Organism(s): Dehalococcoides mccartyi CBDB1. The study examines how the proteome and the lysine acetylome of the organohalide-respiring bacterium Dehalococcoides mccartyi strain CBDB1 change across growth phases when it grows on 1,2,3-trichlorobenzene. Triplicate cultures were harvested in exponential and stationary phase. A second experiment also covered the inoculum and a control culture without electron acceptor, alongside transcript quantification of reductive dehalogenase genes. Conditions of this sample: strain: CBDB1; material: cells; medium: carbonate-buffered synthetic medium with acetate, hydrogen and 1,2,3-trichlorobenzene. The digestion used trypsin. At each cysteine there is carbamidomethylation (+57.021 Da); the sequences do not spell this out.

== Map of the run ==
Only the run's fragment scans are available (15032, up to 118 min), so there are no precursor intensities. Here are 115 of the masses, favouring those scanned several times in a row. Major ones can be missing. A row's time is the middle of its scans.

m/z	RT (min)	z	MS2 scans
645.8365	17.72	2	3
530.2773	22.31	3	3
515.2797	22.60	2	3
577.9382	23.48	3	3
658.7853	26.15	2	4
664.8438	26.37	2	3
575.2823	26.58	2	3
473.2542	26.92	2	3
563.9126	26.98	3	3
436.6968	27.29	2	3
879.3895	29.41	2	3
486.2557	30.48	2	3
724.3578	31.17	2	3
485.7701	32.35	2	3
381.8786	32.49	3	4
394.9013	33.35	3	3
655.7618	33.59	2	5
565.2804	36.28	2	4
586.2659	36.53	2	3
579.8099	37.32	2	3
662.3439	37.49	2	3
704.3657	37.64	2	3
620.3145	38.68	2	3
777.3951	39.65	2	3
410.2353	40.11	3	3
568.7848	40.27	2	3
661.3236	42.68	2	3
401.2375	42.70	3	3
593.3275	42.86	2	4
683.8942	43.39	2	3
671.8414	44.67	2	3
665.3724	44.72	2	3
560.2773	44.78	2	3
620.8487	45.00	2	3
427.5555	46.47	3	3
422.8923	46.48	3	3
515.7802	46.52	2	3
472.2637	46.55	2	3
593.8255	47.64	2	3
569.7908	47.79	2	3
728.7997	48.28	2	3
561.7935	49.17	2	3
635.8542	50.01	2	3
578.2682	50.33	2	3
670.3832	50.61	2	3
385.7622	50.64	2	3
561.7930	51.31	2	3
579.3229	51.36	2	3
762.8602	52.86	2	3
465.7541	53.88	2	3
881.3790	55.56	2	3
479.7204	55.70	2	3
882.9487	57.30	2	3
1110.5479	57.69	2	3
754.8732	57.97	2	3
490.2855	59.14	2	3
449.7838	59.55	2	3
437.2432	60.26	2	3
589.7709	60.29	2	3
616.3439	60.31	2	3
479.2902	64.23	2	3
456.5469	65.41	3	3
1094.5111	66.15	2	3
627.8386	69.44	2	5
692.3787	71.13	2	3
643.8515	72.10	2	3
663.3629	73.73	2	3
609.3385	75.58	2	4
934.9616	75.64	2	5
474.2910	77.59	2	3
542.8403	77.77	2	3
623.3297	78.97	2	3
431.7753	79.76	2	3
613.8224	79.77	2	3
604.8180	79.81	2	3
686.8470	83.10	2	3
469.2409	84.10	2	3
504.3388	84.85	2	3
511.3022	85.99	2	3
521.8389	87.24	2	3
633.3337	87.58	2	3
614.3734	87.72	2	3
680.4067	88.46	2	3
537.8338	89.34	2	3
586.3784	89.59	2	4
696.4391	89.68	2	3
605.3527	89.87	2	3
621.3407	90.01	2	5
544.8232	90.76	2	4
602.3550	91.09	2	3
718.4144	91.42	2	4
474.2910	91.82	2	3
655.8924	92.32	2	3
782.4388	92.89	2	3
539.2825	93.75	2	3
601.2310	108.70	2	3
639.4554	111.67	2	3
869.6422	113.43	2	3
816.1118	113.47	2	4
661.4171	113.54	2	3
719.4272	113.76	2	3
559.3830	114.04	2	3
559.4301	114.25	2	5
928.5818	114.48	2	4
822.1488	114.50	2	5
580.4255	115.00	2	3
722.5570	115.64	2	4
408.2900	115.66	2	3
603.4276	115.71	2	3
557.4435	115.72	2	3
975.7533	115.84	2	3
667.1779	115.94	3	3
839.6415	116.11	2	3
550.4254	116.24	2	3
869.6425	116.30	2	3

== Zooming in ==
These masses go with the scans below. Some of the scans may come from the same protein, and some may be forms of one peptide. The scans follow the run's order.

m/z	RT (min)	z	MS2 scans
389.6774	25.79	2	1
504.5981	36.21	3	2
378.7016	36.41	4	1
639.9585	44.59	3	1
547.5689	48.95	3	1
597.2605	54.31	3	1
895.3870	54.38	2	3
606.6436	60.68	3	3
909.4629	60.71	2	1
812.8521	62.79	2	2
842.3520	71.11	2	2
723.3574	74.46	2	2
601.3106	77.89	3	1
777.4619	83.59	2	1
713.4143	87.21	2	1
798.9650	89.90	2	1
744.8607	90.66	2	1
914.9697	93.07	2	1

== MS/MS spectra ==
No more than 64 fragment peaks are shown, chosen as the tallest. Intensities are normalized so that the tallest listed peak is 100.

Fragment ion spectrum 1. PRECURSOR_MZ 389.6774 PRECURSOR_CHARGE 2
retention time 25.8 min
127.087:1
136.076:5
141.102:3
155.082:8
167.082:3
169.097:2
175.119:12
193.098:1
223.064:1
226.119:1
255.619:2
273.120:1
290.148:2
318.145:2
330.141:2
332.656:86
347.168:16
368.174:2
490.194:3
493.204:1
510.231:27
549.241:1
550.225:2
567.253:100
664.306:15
Labelled peaks:
int(PG-CO): 127.09
immonium Y: 136.08
int(PG): 155.08
y1: 175.12
y4^2: 255.62
y2-NH3: 273.12
y2: 290.15
int(PGY): 318.15
y3-NH3: 330.14
y6^2: 332.66
y3: 347.17
int(PGYGD): 490.19
y4-NH3: 493.20
y4: 510.23
y5-H2O: 549.24
y5-NH3: 550.23
y5: 567.25
y6: 664.31
Leading candidate: [+43.0058]-APGYGDR (strong, 90%)

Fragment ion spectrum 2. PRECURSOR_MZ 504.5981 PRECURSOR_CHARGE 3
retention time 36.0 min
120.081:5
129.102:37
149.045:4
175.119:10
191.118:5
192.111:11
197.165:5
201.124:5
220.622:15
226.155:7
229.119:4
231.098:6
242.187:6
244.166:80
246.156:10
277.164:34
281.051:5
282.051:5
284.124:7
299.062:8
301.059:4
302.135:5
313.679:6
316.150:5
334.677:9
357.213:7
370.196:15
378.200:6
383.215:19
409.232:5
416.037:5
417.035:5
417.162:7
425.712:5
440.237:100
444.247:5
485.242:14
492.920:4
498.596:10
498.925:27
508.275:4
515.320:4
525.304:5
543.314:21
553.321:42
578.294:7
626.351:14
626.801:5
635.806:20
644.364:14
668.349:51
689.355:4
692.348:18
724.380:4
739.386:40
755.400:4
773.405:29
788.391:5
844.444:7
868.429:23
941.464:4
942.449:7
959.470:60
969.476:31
Labelled peaks:
y1: 175.12
y3^2: 192.11
int(VT): 201.12
y4^2: 220.62
int(LD): 229.12
int(TE): 231.10
b2: 242.19
y2: 246.16
y5^2: 277.16
int(DSV-H2O): 284.12
int(DSV): 302.14
b6-H2O^2: 313.68
int(LDS): 316.15
y6^2: 334.68
b3: 357.21
y7^2: 370.20
b7-H2O^2: 378.20
y3: 383.22
int(TEAD): 417.16
y8-H2O^2: 425.71
y4: 440.24
b4: 444.25
y9^2: 485.24
parent-H2O^3: 498.60
parent-NH3^3: 498.93
a5: 515.32
b5-H2O: 525.30
b5: 543.31
y5: 553.32
y11^2: 578.29
b6-H2O: 626.35
y12-H2O^2: 626.80
y12^2: 635.81
b6: 644.36
y6: 668.35
y13^2: 692.35
y7: 739.39
b7-H2O: 755.40
b7: 773.41
b8: 844.44
y8: 868.43
b9-H2O: 941.46
b9-NH3: 942.45
b9: 959.47
y9: 969.48
Leading candidate: KLDSVTEADLGHAR (very strong, 99%)

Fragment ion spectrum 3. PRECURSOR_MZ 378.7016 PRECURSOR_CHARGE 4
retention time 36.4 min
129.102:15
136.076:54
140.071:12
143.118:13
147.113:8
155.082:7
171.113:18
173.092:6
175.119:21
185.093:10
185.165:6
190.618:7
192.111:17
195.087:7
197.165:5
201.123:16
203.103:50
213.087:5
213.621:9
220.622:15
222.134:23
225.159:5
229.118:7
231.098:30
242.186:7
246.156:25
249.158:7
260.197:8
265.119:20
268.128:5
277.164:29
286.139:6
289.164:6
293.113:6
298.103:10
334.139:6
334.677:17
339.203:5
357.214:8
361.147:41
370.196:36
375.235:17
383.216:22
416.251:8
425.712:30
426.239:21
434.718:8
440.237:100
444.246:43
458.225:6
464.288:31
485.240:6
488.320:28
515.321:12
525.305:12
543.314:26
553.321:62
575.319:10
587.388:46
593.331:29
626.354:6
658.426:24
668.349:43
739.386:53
The same neutral mass as scan 2, in a different charge state and at about the same time. The peaks in common include that scan's y4^2, y5, y5^2, y6, y6^2, y7, y7^2 and y9^2.
Labelled peaks:
int(LG-CO): 143.12
int(LG): 171.11
y1: 175.12
y3^2: 192.11
int(GH): 195.09
int(VT): 201.12
int(TE-CO): 203.10
int(TE-H2O): 213.09
b4-H2O^2: 213.62
y4^2: 220.62
b2-NH3: 225.16
int(LD): 229.12
int(TE): 231.10
b2: 242.19
y2: 246.16
y5^2: 277.16
int(DLG): 286.14
y6^2: 334.68
b3-H2O: 339.20
b3: 357.21
y7^2: 370.20
y3: 383.22
a4: 416.25
y8-H2O^2: 425.71
b4-H2O: 426.24
y8^2: 434.72
y4: 440.24
b4: 444.25
y9^2: 485.24
a5: 515.32
b5-H2O: 525.31
b5: 543.31
y5: 553.32
b6-H2O: 626.35
y6: 668.35
y7: 739.39
Leading candidate: KLDSVTEADLGHAR (very strong, 99%)

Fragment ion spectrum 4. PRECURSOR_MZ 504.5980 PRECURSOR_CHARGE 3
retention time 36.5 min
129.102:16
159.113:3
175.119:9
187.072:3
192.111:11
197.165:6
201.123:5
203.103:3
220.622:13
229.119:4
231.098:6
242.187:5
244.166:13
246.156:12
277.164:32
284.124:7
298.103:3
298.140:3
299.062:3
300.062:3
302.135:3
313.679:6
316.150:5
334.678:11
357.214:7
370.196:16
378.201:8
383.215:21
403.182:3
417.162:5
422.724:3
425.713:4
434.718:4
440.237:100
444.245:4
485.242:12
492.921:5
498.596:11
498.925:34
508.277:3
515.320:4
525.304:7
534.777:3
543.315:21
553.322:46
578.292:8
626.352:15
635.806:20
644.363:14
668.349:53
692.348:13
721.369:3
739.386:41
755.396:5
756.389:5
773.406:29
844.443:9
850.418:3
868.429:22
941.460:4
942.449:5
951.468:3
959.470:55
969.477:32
Same precursor as scan 2. Shared peaks include that scan's y7, y7^2, y8, y9, y9^2, y11^2, y12^2 and y13^2.
Labelled peaks:
y1: 175.12
int(AD): 187.07
y3^2: 192.11
int(VT): 201.12
int(TE-CO): 203.10
y4^2: 220.62
int(LD): 229.12
int(TE): 231.10
b2: 242.19
y2: 246.16
y5^2: 277.16
int(DSV-H2O): 284.12
int(LDS-H2O): 298.14
int(DSV): 302.14
b6-H2O^2: 313.68
int(LDS): 316.15
y6^2: 334.68
b3: 357.21
y7^2: 370.20
b7-H2O^2: 378.20
y3: 383.22
int(DSVT): 403.18
int(TEAD): 417.16
b8^2: 422.72
y8-H2O^2: 425.71
y8^2: 434.72
y4: 440.24
b4: 444.25
y9^2: 485.24
parent-H2O^3: 498.60
parent-NH3^3: 498.93
a5: 515.32
b5-H2O: 525.30
y10^2: 534.78
b5: 543.32
y5: 553.32
y11^2: 578.29
b6-H2O: 626.35
y12^2: 635.81
b6: 644.36
y6: 668.35
y13^2: 692.35
y7-H2O: 721.37
y7: 739.39
b7-H2O: 755.40
b7: 773.41
b8: 844.44
y8-H2O: 850.42
y8: 868.43
b9-H2O: 941.46
b9-NH3: 942.45
y9-H2O: 951.47
b9: 959.47
y9: 969.48
Leading candidate: KLDSVTEADLGHAR (very strong, 99%)

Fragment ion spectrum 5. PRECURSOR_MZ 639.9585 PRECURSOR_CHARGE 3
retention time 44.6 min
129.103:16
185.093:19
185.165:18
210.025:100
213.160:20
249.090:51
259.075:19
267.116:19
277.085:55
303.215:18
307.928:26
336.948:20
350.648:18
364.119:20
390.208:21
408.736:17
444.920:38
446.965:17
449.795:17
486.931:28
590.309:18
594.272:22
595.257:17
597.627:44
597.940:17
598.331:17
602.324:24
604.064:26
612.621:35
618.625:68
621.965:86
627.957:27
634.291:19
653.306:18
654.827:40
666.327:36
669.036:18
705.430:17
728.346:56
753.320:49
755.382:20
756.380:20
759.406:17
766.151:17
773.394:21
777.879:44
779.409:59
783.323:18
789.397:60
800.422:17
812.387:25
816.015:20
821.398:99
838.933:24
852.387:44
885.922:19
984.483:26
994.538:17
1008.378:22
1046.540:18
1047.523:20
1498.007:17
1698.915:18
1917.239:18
Labelled peaks:
y1-H2O: 129.10
a2: 249.09
b2-H2O: 259.08
b2: 277.09
y2: 303.22
b3: 364.12
int(ILM[+31.9898]): 390.21
parent-CH4SO^3: 618.63
parent-NH3^3: 634.29
y12^2: 728.35
y13^2: 777.88
y14-H2O^2: 812.39
y14^2: 821.40
y15^2: 885.92
Leading candidate: M[+15.9949]ESVMEDATILM[+31.9898]TDRK (very weak, 30%) or M[+15.9949]ESVM[+31.9898]EDATILMTDRK (very weak, 5%)
The fragments leave the site open.

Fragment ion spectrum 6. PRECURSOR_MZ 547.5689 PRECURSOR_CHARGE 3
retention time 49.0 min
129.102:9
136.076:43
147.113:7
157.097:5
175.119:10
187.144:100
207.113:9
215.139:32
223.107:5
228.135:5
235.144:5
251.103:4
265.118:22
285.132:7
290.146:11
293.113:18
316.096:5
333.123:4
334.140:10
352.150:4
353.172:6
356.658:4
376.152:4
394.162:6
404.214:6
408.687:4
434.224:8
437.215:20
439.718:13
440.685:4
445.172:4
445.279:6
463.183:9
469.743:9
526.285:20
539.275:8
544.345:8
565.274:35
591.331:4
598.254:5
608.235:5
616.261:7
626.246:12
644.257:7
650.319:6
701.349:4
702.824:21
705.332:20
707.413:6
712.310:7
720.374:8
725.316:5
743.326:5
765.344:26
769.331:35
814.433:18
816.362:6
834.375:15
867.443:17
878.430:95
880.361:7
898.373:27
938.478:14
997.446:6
Labelled peaks:
immonium Y: 136.08
y1: 175.12
a2: 265.12
y2: 290.15
b2: 293.11
int(GM[+15.9949]Q): 333.12
int(TSY-H2O): 334.14
int(TSY): 352.15
y5^2: 356.66
b3-H2O: 376.15
b3: 394.16
y3: 437.22
y7-H2O^2: 440.69
b4-H2O: 463.18
y4: 565.27
a5: 616.26
b5-H2O: 626.25
b5: 644.26
y6-CH4SO: 705.33
y5: 712.31
b6-H2O: 725.32
b6: 743.33
y6: 769.33
y7-CH4SO: 834.38
y7-H2O: 880.36
y7: 898.37
y8: 997.45
Leading candidate: YETSYVEGM[+15.9949]QFDR (very strong, 99%)

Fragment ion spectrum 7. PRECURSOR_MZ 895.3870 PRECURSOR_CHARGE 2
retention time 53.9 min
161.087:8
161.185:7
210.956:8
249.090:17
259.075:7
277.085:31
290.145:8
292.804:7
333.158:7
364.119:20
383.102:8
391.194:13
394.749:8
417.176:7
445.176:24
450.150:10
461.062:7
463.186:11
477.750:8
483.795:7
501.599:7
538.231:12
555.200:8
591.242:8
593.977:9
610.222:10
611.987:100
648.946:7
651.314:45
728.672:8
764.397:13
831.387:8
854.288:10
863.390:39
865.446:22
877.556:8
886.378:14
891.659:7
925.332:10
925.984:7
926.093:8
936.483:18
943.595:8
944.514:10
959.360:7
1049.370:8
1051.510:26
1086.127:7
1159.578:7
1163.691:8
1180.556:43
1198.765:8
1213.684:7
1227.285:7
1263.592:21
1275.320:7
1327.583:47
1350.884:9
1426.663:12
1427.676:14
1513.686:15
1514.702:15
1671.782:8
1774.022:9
Labelled peaks:
y2: 290.15
int(M[+15.9949]TD): 364.12
y3: 391.19
y4: 538.23
b5: 610.22
y5: 651.31
y6: 764.40
b7: 854.29
parent-CH4SO^2: 863.39
y7: 865.45
parent-H2O^2: 886.38
b8: 925.33
y8: 936.48
y9: 1051.51
y10: 1180.56
Leading candidate: MESVM[+31.9898]EDATILM[+15.9949]TDR (strong, 85%) or M[+31.9898]ESVMEDATILM[+15.9949]TDR (very weak, 5%)
The fragments leave the site open.

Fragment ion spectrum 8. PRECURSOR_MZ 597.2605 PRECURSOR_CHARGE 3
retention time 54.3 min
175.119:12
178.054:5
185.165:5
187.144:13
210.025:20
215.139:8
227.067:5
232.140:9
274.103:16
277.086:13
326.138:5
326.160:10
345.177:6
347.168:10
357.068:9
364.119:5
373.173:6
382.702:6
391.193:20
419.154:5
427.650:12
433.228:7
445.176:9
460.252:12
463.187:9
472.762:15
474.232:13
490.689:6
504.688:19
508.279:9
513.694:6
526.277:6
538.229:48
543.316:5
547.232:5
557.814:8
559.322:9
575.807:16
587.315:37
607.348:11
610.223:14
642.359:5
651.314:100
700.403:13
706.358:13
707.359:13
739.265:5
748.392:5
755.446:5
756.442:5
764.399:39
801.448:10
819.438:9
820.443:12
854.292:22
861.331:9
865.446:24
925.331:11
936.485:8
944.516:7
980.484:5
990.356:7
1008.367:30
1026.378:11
Same neutral mass as scan 7, at another charge and at about the same time. Recurring here: scan 7's b7, b8, y3, y4, y5, y6, y7 and y8.
Labelled peaks:
y1: 175.12
int(TI-CO): 187.14
int(TI): 215.14
y5^2: 326.16
int(M[+15.9949]TD): 364.12
y6^2: 382.70
y3: 391.19
y7^2: 433.23
y4-CH4SO: 474.23
y4: 538.23
y5-CH4SO: 587.32
b5: 610.22
y5: 651.31
y6-CH4SO: 700.40
b6: 739.27
y6: 764.40
y7-CH4SO: 801.45
b7: 854.29
y7: 865.45
b8: 925.33
y8: 936.49
b9-H2O: 1008.37
b9: 1026.38
Leading candidate: MESVM[+31.9898]EDATILM[+15.9949]TDR (weak, 50%) or M[+31.9898]ESVMEDATILM[+15.9949]TDR (very weak, 35%)
The fragments leave the site open.

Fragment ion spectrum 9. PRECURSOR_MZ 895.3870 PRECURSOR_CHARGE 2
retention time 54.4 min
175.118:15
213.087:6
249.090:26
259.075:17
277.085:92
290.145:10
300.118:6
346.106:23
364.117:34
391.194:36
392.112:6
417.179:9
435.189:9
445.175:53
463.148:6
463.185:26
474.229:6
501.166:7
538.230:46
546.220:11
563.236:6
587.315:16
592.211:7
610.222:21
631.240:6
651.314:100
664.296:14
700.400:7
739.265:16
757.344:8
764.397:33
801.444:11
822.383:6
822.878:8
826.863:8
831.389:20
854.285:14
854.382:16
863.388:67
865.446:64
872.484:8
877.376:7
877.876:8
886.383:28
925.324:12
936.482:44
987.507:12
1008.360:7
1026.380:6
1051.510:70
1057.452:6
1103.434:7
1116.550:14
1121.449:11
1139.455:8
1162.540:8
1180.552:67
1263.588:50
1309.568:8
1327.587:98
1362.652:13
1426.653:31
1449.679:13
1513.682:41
Same precursor as scan 7. Shared peaks include that scan's y3, y4, y5, y6, y7, y8, y9 and y10.
Labelled peaks:
y1: 175.12
int(M[+15.9949]T): 249.09
y2: 290.15
int(M[+15.9949]TD-H2O): 346.11
int(M[+15.9949]TD): 364.12
y3: 391.19
y4-CH4SO: 474.23
y4: 538.23
y5-CH4SO: 587.32
b5-H2O: 592.21
b5: 610.22
y5: 651.31
y6-CH4SO: 700.40
b6: 739.27
y6: 764.40
y7-CH4SO: 801.44
b7: 854.29
parent-CH4SO^2: 863.39
y7: 865.45
y8-CH4SO: 872.48
parent-H2O^2: 886.38
b8: 925.32
y8: 936.48
y9-CH4SO: 987.51
b9-H2O: 1008.36
b9: 1026.38
y9: 1051.51
y10-CH4SO: 1116.55
b10-H2O: 1121.45
b10: 1139.46
y10-H2O: 1162.54
y10: 1180.55
Leading candidate: MESVM[+31.9898]EDATILM[+15.9949]TDR (strong, 85%) or M[+31.9898]ESVMEDATILM[+15.9949]TDR (very weak, 5%)
The fragments leave the site open.

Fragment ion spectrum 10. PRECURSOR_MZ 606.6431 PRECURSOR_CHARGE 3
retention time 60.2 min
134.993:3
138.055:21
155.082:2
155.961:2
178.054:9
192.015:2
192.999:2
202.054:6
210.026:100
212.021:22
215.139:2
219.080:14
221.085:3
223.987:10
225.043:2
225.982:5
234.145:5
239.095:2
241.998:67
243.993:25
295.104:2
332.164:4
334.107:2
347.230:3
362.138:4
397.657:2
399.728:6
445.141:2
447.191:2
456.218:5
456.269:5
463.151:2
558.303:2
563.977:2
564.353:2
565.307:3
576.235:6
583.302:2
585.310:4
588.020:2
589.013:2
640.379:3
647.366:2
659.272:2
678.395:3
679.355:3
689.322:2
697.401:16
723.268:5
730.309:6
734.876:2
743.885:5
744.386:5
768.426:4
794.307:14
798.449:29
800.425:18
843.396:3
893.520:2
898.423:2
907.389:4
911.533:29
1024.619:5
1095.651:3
Labelled peaks:
b2-CH4SO: 155.08
y4-NH3^2: 215.14
b2: 219.08
y2: 234.15
b3: 332.16
int(DM[+15.9949]A): 334.11
y3: 347.23
y8^2: 399.73
int(DM[+15.9949]AI): 447.19
y9^2: 456.27
int(EDM[+15.9949]A): 463.15
b5: 576.24
parent-CH4SO^3: 585.31
y6: 640.38
y13-CH4SO^2: 647.37
b6-CH4SO: 659.27
y13^2: 679.36
y7: 697.40
b6: 723.27
b7-CH4SO: 730.31
y14-H2O^2: 734.88
y14^2: 743.89
y14^2 13C: 744.39
y15-CH4SO^2: 768.43
b7: 794.31
y8: 798.45
y15^2: 800.43
b8-CH4SO: 843.40
y9-H2O: 893.52
b8: 907.39
y9: 911.53
y10: 1024.62
y11: 1095.65
Leading candidate: AM[+15.9949]LEDM[+15.9949]AILTGGHVISK (very strong, 99%)

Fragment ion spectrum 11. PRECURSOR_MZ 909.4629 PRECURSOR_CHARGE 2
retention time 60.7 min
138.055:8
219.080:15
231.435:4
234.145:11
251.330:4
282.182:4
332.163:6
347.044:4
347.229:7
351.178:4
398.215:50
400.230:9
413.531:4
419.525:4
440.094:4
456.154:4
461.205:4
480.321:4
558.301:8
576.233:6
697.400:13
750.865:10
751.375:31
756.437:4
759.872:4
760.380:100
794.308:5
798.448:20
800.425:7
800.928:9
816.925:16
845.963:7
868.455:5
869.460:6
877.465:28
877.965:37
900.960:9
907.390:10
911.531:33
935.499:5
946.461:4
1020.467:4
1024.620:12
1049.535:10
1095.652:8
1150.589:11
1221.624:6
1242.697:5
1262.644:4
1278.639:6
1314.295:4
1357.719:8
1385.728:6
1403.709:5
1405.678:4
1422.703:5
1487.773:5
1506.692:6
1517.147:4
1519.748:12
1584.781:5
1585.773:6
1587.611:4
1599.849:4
Same neutral mass as scan 10, in a different charge state. The peaks in common include that scan's y2, y3, y7, y8, y9, y10, y11 and y15^2.
Labelled peaks:
b2: 219.08
y2: 234.15
b3: 332.16
y3: 347.23
int(GGHV): 351.18
b4: 461.21
b5: 576.23
y7: 697.40
b7: 794.31
y8: 798.45
y15^2: 800.43
y15^2 13C: 800.93
parent-CH4SO^2: 877.47
parent-CH4SO^2 13C: 877.97
b8: 907.39
y9: 911.53
b9: 1020.47
y10: 1024.62
y11: 1095.65
y12: 1242.70
y13: 1357.72
b15: 1584.78
b15 13C: 1585.77
y15: 1599.85
Leading candidate: AM[+15.9949]LEDM[+15.9949]AILTGGHVISK (very strong, 99%)

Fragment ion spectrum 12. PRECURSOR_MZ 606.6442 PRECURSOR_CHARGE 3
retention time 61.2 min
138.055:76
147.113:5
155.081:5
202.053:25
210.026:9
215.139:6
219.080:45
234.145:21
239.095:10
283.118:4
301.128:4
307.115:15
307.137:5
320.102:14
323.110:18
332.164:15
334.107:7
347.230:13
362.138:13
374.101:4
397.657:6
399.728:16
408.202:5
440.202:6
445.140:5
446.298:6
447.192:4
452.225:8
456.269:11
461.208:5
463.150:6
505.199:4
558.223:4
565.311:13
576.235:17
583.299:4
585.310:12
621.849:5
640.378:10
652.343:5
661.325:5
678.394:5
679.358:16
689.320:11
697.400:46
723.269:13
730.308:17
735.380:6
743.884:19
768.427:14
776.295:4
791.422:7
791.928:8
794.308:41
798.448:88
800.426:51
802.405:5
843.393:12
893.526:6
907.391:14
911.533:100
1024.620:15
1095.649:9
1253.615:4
Same neutral mass as scan 11, at another charge and at about the same time. The peaks in common include scan 11's y2, y3, y7, y8, y9, y10, y11 and y15^2.
Labelled peaks:
y1: 147.11
b2-CH4SO: 155.08
y4-NH3^2: 215.14
b2: 219.08
y2: 234.15
b3: 332.16
int(DM[+15.9949]A): 334.11
y3: 347.23
y8^2: 399.73
y4: 446.30
int(DM[+15.9949]AI): 447.19
y9^2: 456.27
b4: 461.21
int(EDM[+15.9949]A): 463.15
int(M[+15.9949]LED): 505.20
b5-H2O: 558.22
b5: 576.24
parent-CH4SO^3: 585.31
y12^2: 621.85
y6: 640.38
y13^2: 679.36
y7: 697.40
b6: 723.27
b7-CH4SO: 730.31
y14^2: 743.88
y15-CH4SO^2: 768.43
b7-H2O: 776.30
y15-H2O^2: 791.42
y15-H2O^2 13C: 791.93
b7: 794.31
y8: 798.45
y15^2: 800.43
b8-CH4SO: 843.39
y9-H2O: 893.53
b8: 907.39
y9: 911.53
y10: 1024.62
y11: 1095.65
Leading candidate: AM[+15.9949]LEDM[+15.9949]AILTGGHVISK (very strong, 99%)

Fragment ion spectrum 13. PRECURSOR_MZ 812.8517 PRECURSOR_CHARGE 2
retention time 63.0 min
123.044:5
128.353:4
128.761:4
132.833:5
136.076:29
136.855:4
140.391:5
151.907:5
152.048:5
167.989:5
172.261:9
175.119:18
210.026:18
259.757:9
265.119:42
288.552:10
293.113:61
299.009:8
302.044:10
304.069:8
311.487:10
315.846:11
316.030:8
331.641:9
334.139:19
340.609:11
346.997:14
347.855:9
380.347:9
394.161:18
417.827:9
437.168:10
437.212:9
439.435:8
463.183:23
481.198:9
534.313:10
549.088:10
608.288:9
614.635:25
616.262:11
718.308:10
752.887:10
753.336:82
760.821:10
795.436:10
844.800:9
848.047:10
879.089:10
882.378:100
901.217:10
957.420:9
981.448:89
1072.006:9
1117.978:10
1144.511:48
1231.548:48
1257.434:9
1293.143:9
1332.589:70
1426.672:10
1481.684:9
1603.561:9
Compared with scan 6, the neutral mass is about 16.00 Da lighter. The peaks in common include scan 6's b2, b3, y1 and y3. Moved by the same mass: that scan's y6 to 753.34, y7 to 882.38, y8 to 981.45.
Labelled peaks:
immonium Y: 136.08
y1: 175.12
a2: 265.12
b2: 293.11
b3: 394.16
y3: 437.21
b4-H2O: 463.18
b4: 481.20
y6: 753.34
y7: 882.38
y8: 981.45
y9: 1144.51
y10: 1231.55
y11: 1332.59
Leading candidate: YETSYVEGMQFDR (very strong, 99%)

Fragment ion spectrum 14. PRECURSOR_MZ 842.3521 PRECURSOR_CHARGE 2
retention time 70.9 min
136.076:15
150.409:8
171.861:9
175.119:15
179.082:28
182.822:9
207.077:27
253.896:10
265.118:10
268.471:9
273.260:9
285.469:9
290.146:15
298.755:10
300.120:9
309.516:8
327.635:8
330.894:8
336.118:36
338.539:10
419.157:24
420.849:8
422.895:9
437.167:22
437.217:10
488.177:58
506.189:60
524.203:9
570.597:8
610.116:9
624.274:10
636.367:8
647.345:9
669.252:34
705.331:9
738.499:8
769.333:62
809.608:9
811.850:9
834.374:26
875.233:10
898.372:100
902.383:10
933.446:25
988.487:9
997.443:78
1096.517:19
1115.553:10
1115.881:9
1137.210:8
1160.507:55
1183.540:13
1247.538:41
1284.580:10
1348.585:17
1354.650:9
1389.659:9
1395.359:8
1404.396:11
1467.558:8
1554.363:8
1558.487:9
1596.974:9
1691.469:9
Against scan 6, this peptide measures about 43.00 Da heavier. Shared peaks include that scan's y1, y2, y3, y6, y7 and y8. Moved by the same mass: scan 6's b2 to 336.12, b3 to 437.17.
Labelled peaks:
immonium Y: 136.08
y1: 175.12
a1: 179.08
b1: 207.08
y2: 290.15
b2: 336.12
b3-H2O: 419.16
b3: 437.17
y3: 437.22
b4-H2O: 506.19
b4: 524.20
y10^2: 624.27
b5-H2O: 669.25
y6-CH4SO: 705.33
y6: 769.33
y7-CH4SO: 834.37
y7: 898.37
y8-CH4SO: 933.45
y8: 997.44
y9: 1160.51
y10-CH4SO: 1183.54
y10: 1247.54
y11-CH4SO: 1284.58
y11: 1348.59
Leading candidate: [+43.0058]-YETSYVEGM[+15.9949]QFDR (strong, 90%)

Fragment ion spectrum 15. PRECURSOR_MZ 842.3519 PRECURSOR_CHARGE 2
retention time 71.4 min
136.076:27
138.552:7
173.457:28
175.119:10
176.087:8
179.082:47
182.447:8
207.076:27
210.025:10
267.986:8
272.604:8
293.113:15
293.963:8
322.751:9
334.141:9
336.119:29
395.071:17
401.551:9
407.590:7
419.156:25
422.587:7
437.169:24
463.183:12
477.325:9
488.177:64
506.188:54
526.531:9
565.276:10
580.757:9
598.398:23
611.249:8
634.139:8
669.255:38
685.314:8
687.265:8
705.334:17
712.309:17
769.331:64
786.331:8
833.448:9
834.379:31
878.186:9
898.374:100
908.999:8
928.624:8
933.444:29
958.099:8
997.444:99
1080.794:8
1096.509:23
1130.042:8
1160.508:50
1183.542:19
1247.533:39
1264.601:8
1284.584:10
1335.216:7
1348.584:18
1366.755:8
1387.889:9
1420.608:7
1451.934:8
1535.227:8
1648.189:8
Same precursor as scan 14. Shared peaks include that scan's b3, y1, y6, y7, y8, y9, y10 and y11.
Labelled peaks:
immonium Y: 136.08
y1: 175.12
a1: 179.08
b1: 207.08
b2: 336.12
b3-H2O: 419.16
b3: 437.17
b4-H2O: 506.19
y4: 565.28
y9^2: 580.76
b5-H2O: 669.26
b5: 687.27
y6-CH4SO: 705.33
y5: 712.31
y6: 769.33
b6: 786.33
y7-CH4SO: 834.38
y7: 898.37
y8-CH4SO: 933.44
y8: 997.44
y9-CH4SO: 1096.51
y9: 1160.51
y10-CH4SO: 1183.54
y10: 1247.53
y11-CH4SO: 1284.58
y11: 1348.58
Leading candidate: [+43.0058]-YETSYVEGM[+15.9949]QFDR (strong, 90%)

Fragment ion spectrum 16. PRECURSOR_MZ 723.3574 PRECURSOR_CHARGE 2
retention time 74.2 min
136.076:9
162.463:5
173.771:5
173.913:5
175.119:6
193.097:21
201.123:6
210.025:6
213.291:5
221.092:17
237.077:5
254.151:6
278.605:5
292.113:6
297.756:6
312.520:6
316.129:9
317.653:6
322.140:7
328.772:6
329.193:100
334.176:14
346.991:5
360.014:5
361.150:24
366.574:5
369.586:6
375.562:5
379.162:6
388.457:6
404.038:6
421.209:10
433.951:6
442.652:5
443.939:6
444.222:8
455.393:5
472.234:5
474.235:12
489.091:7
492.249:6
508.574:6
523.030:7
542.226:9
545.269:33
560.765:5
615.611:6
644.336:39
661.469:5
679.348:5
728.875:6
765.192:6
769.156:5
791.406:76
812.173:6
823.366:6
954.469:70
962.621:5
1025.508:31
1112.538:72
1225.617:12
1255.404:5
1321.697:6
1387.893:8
Labelled peaks:
immonium Y: 136.08
y1: 175.12
a2: 193.10
int(IS): 201.12
b2: 221.09
int(SAY): 322.14
y3: 329.19
b3: 334.18
b4: 421.21
y4: 444.22
b5-H2O: 474.24
b5: 492.25
y5: 545.27
y6: 644.34
y7: 791.41
y8: 954.47
y9: 1025.51
y10: 1112.54
y11: 1225.62
Leading candidate: GYISAYFVTDPGR (very strong, 99%)

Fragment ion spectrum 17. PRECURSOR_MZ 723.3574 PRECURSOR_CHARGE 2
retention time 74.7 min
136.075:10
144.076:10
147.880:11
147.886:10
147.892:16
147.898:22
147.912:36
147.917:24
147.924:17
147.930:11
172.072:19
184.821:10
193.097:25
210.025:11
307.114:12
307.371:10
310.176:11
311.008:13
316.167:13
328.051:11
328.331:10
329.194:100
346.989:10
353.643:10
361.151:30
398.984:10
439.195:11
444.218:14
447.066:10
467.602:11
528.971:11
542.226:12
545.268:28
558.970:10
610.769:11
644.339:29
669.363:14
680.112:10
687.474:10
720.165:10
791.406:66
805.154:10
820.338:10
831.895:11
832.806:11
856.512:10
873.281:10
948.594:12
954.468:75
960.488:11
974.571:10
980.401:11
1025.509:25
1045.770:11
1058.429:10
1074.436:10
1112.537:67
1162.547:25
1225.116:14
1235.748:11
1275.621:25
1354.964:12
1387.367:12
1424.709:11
Same precursor as scan 16. Recurring here: that scan's y3, y4, y5, y6, y7, y8, y9 and y10.
Labelled peaks:
immonium Y: 136.08
a2: 193.10
b3-H2O: 316.17
y3: 329.19
y4: 444.22
y5: 545.27
y6: 644.34
y7: 791.41
y8: 954.47
y9: 1025.51
y10: 1112.54
Leading candidate: GYISAYFVTDPGR (very strong, 99%)

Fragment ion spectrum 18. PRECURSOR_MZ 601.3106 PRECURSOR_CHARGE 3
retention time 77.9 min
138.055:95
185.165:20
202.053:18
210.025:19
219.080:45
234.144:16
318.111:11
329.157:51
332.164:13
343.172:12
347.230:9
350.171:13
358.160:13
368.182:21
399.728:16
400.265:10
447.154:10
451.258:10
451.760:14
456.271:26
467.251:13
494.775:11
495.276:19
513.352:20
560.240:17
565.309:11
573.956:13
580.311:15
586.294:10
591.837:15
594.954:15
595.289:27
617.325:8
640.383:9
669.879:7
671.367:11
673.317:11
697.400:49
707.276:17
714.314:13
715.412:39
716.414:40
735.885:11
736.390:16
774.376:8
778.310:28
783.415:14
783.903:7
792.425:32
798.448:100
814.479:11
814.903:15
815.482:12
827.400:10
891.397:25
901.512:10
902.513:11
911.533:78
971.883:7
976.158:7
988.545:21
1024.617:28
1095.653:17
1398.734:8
Relative to scan 10, this peptide measures about 16.00 Da lighter. Shared peaks include that scan's y6, y7, y8, y8^2, y9, y9^2, y10 and y11. Shifted by that mass, divided by the ion's charge: that scan's b6 to 707.28, b7 to 778.31, b8 to 891.40, y13^2 to 671.37, y14^2 to 735.89.
Labelled peaks:
b2: 219.08
y2: 234.14
int(DMA): 318.11
b3: 332.16
y3: 347.23
int(LED): 358.16
y8^2: 399.73
int(EDMA): 447.15
y9^2: 456.27
y6: 640.38
y13^2: 671.37
y7: 697.40
b6: 707.28
b7-CH4SO: 714.31
y14^2: 735.89
y14^2 13C: 736.39
b7: 778.31
y15-H2O^2: 783.42
y15^2: 792.43
y8: 798.45
b8-CH4SO: 827.40
b8: 891.40
y9: 911.53
y10: 1024.62
y11: 1095.65
Leading candidate: AM[+15.9949]LEDMAILTGGHVISK (very strong, 99%)

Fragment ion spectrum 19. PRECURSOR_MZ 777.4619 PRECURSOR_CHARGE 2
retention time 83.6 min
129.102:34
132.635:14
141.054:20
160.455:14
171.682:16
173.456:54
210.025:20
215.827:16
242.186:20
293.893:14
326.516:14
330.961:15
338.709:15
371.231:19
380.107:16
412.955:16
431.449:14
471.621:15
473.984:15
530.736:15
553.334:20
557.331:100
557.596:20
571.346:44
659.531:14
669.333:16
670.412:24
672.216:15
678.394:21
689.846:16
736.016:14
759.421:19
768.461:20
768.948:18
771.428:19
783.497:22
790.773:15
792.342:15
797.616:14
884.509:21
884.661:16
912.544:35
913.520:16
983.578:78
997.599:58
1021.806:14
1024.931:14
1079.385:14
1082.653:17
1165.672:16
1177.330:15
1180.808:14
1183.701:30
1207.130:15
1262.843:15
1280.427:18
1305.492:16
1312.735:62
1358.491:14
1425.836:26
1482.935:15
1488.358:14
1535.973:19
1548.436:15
Labelled peaks:
y1-H2O: 129.10
b2: 242.19
b3: 371.23
b5-H2O: 553.33
y5: 557.33
b5: 571.35
y6: 670.41
parent-H2O^2: 768.46
parent-NH3^2: 768.95
b7: 771.43
y7: 783.50
b8: 884.51
y8: 912.54
y9: 983.58
b9: 997.60
y10: 1082.65
b11: 1165.67
y11: 1183.70
y12: 1312.74
y13: 1425.84
Leading candidate: KIETVAELLPALEK (very strong, 99%)

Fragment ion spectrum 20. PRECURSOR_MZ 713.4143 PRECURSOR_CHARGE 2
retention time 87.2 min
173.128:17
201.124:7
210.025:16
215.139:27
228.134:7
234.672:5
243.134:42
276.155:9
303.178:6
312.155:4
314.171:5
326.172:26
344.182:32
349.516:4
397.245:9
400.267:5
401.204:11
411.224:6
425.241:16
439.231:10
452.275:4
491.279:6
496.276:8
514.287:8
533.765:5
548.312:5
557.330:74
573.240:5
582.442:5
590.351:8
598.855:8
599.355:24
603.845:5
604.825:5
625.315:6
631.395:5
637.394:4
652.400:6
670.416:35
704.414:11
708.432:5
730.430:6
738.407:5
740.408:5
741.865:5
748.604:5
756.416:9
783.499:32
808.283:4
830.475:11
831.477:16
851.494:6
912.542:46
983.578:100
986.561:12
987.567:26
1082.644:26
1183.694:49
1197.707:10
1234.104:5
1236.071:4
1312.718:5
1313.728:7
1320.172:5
Against scan 19, the neutral mass is about 128.10 Da lighter. The peaks in common include that scan's y5, y6, y7, y8, y9, y10 and y11. Shifted by that mass: that scan's b3 to 243.13 (b2 here), b8 to 756.42 (b7 here).
Labelled peaks:
int(TV-CO): 173.13
int(TV): 201.12
a2: 215.14
b2: 243.13
y2: 276.16
int(AEL): 314.17
b3-H2O: 326.17
b3: 344.18
int(ETVA): 401.20
int(PALE): 411.22
b4-H2O: 425.24
b5-H2O: 496.28
b5: 514.29
y5: 557.33
b6-H2O: 625.32
y6-H2O: 652.40
y6: 670.42
parent-H2O^2: 704.41
b7-H2O: 738.41
b7: 756.42
y7: 783.50
b8-H2O: 851.49
y8: 912.54
y9: 983.58
y10: 1082.64
y11: 1183.69
Leading candidate: IETVAELLPALEK (very strong, 99%)

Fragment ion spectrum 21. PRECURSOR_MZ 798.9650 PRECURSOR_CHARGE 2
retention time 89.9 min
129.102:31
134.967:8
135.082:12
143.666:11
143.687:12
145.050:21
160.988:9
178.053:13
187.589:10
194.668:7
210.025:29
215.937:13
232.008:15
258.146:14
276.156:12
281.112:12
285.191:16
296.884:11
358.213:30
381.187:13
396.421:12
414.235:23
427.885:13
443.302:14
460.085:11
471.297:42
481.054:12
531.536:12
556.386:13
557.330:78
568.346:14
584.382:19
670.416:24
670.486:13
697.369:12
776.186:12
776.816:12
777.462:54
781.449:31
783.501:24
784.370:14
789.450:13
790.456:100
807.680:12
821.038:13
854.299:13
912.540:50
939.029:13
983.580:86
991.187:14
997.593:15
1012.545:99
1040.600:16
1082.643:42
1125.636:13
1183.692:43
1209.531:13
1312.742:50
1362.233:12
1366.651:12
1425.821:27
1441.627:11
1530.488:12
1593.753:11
Against scan 19, the neutral mass is about 43.01 Da heavier. The peaks in common include that scan's y6, y7, y8, y9, y10, y11, y12 and y13. Moved by the same mass: scan 19's b2 to 285.19, b3 to 414.24, b9 to 1040.60.
Labelled peaks:
y1-H2O: 129.10
y2-H2O: 258.15
y2: 276.16
b2: 285.19
b3: 414.24
y5: 557.33
y6: 670.42
y7: 783.50
parent-NH3^2: 790.46
y8: 912.54
y9: 983.58
b9: 1040.60
y10: 1082.64
y11: 1183.69
y12: 1312.74
y13: 1425.82
Leading candidate: K[+43.0058]IETVAELLPALEK (strong, 90%)

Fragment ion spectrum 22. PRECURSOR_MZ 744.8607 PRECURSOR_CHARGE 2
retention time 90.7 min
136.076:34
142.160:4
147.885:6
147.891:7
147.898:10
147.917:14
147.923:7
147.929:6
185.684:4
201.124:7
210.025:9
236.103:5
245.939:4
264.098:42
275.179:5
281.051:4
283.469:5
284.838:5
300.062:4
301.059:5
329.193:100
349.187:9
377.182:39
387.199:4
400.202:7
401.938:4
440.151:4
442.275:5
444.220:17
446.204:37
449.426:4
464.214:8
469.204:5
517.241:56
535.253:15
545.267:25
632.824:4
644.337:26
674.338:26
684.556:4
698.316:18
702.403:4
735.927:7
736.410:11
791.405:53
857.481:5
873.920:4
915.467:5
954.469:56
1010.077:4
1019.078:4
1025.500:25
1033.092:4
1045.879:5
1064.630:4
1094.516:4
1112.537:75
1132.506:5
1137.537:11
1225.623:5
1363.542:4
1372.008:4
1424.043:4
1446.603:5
Against scan 16, the neutral mass is about 43.01 Da heavier. Recurring here: scan 16's y4, y5, y6, y7, y8, y9, y10 and y11. Moved by the same mass: scan 16's b2 to 264.10, b3 to 377.18, b4 to 464.21, b5 to 535.25.
Labelled peaks:
immonium Y: 136.08
int(IS): 201.12
a2: 236.10
b2: 264.10
y3: 329.19
a3: 349.19
b3: 377.18
y7-H2O^2: 387.20
y4: 444.22
b4-H2O: 446.20
b4: 464.21
b5-H2O: 517.24
b5: 535.25
y5: 545.27
y6: 644.34
b6: 698.32
y7: 791.41
y8: 954.47
y9: 1025.50
y10: 1112.54
y11: 1225.62
Leading candidate: [+43.0058]-GYISAYFVTDPGR (strong, 90%)

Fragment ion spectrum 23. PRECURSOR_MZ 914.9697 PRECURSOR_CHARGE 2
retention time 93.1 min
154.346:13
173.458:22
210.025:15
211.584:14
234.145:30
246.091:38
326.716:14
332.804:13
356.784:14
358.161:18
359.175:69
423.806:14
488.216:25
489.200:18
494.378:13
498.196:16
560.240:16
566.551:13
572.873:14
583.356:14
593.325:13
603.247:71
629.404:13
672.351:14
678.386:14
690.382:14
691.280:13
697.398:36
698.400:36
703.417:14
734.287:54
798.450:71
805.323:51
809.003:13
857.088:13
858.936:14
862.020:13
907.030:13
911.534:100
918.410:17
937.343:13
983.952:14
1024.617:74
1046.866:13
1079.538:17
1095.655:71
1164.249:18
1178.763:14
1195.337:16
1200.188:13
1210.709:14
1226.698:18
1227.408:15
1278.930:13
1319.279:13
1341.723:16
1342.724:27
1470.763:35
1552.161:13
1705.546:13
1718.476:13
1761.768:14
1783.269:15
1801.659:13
Relative to scan 11, this peptide measures about 11.01 Da heavier. Shared peaks include that scan's y2, y7, y8, y9, y10 and y11. Moved by the same mass: scan 11's b7 to 805.32, b8 to 918.41.
Labelled peaks:
y2: 234.15
b2: 246.09
int(LED): 358.16
b3: 359.18
b4: 488.22
int(MLED): 489.20
y5: 583.36
b5: 603.25
y7: 697.40
b6: 734.29
y8: 798.45
b7: 805.32
y9: 911.53
b8: 918.41
y10: 1024.62
y11: 1095.66
y12: 1226.70
y13: 1341.72
y14: 1470.76
Leading candidate: [+43.0058]-AMLEDMAILTGGHVISK (strong, 90%)

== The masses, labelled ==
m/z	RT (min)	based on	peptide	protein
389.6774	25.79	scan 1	[+43.0058]-APGYGDR	groEL
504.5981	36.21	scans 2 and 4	KLDSVTEADLGHAR	groEL
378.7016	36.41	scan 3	KLDSVTEADLGHAR	groEL
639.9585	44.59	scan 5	M[+15.9949]ESVMEDATILM[+31.9898]TDRK (only a guess)	groEL, if the peptide is right
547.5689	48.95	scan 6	YETSYVEGM[+15.9949]QFDR	groEL
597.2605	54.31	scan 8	MESVM[+31.9898]EDATILM[+15.9949]TDR (site uncertain)	groEL
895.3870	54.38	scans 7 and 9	MESVM[+31.9898]EDATILM[+15.9949]TDR (site uncertain)	groEL
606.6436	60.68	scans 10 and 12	AM[+15.9949]LEDM[+15.9949]AILTGGHVISK	groEL
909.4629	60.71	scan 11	AM[+15.9949]LEDM[+15.9949]AILTGGHVISK	groEL
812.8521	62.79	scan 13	YETSYVEGMQFDR	groEL
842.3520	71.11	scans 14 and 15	[+43.0058]-YETSYVEGM[+15.9949]QFDR	groEL
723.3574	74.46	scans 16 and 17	GYISAYFVTDPGR	groEL
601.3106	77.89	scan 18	AM[+15.9949]LEDMAILTGGHVISK	groEL
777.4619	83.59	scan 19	KIETVAELLPALEK	groEL
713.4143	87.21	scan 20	IETVAELLPALEK	groEL
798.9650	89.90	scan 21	K[+43.0058]IETVAELLPALEK	groEL
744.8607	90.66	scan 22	[+43.0058]-GYISAYFVTDPGR	groEL
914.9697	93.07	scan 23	[+43.0058]-AMLEDMAILTGGHVISK	groEL

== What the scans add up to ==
- Scans 1, 2, 3, 4, 6, 7, 8, 9, 10, 11, 12, 13, 14, 15, 16, 17, 18, 19, 20, 21, 22 and 23: 8 peptides of Chaperonin GroEL (groEL, Q3ZYW8). These scans cover residues 183-237, 276-282, 285-301 and 306-319 of its 537 residues. Scan 5 may belong here too.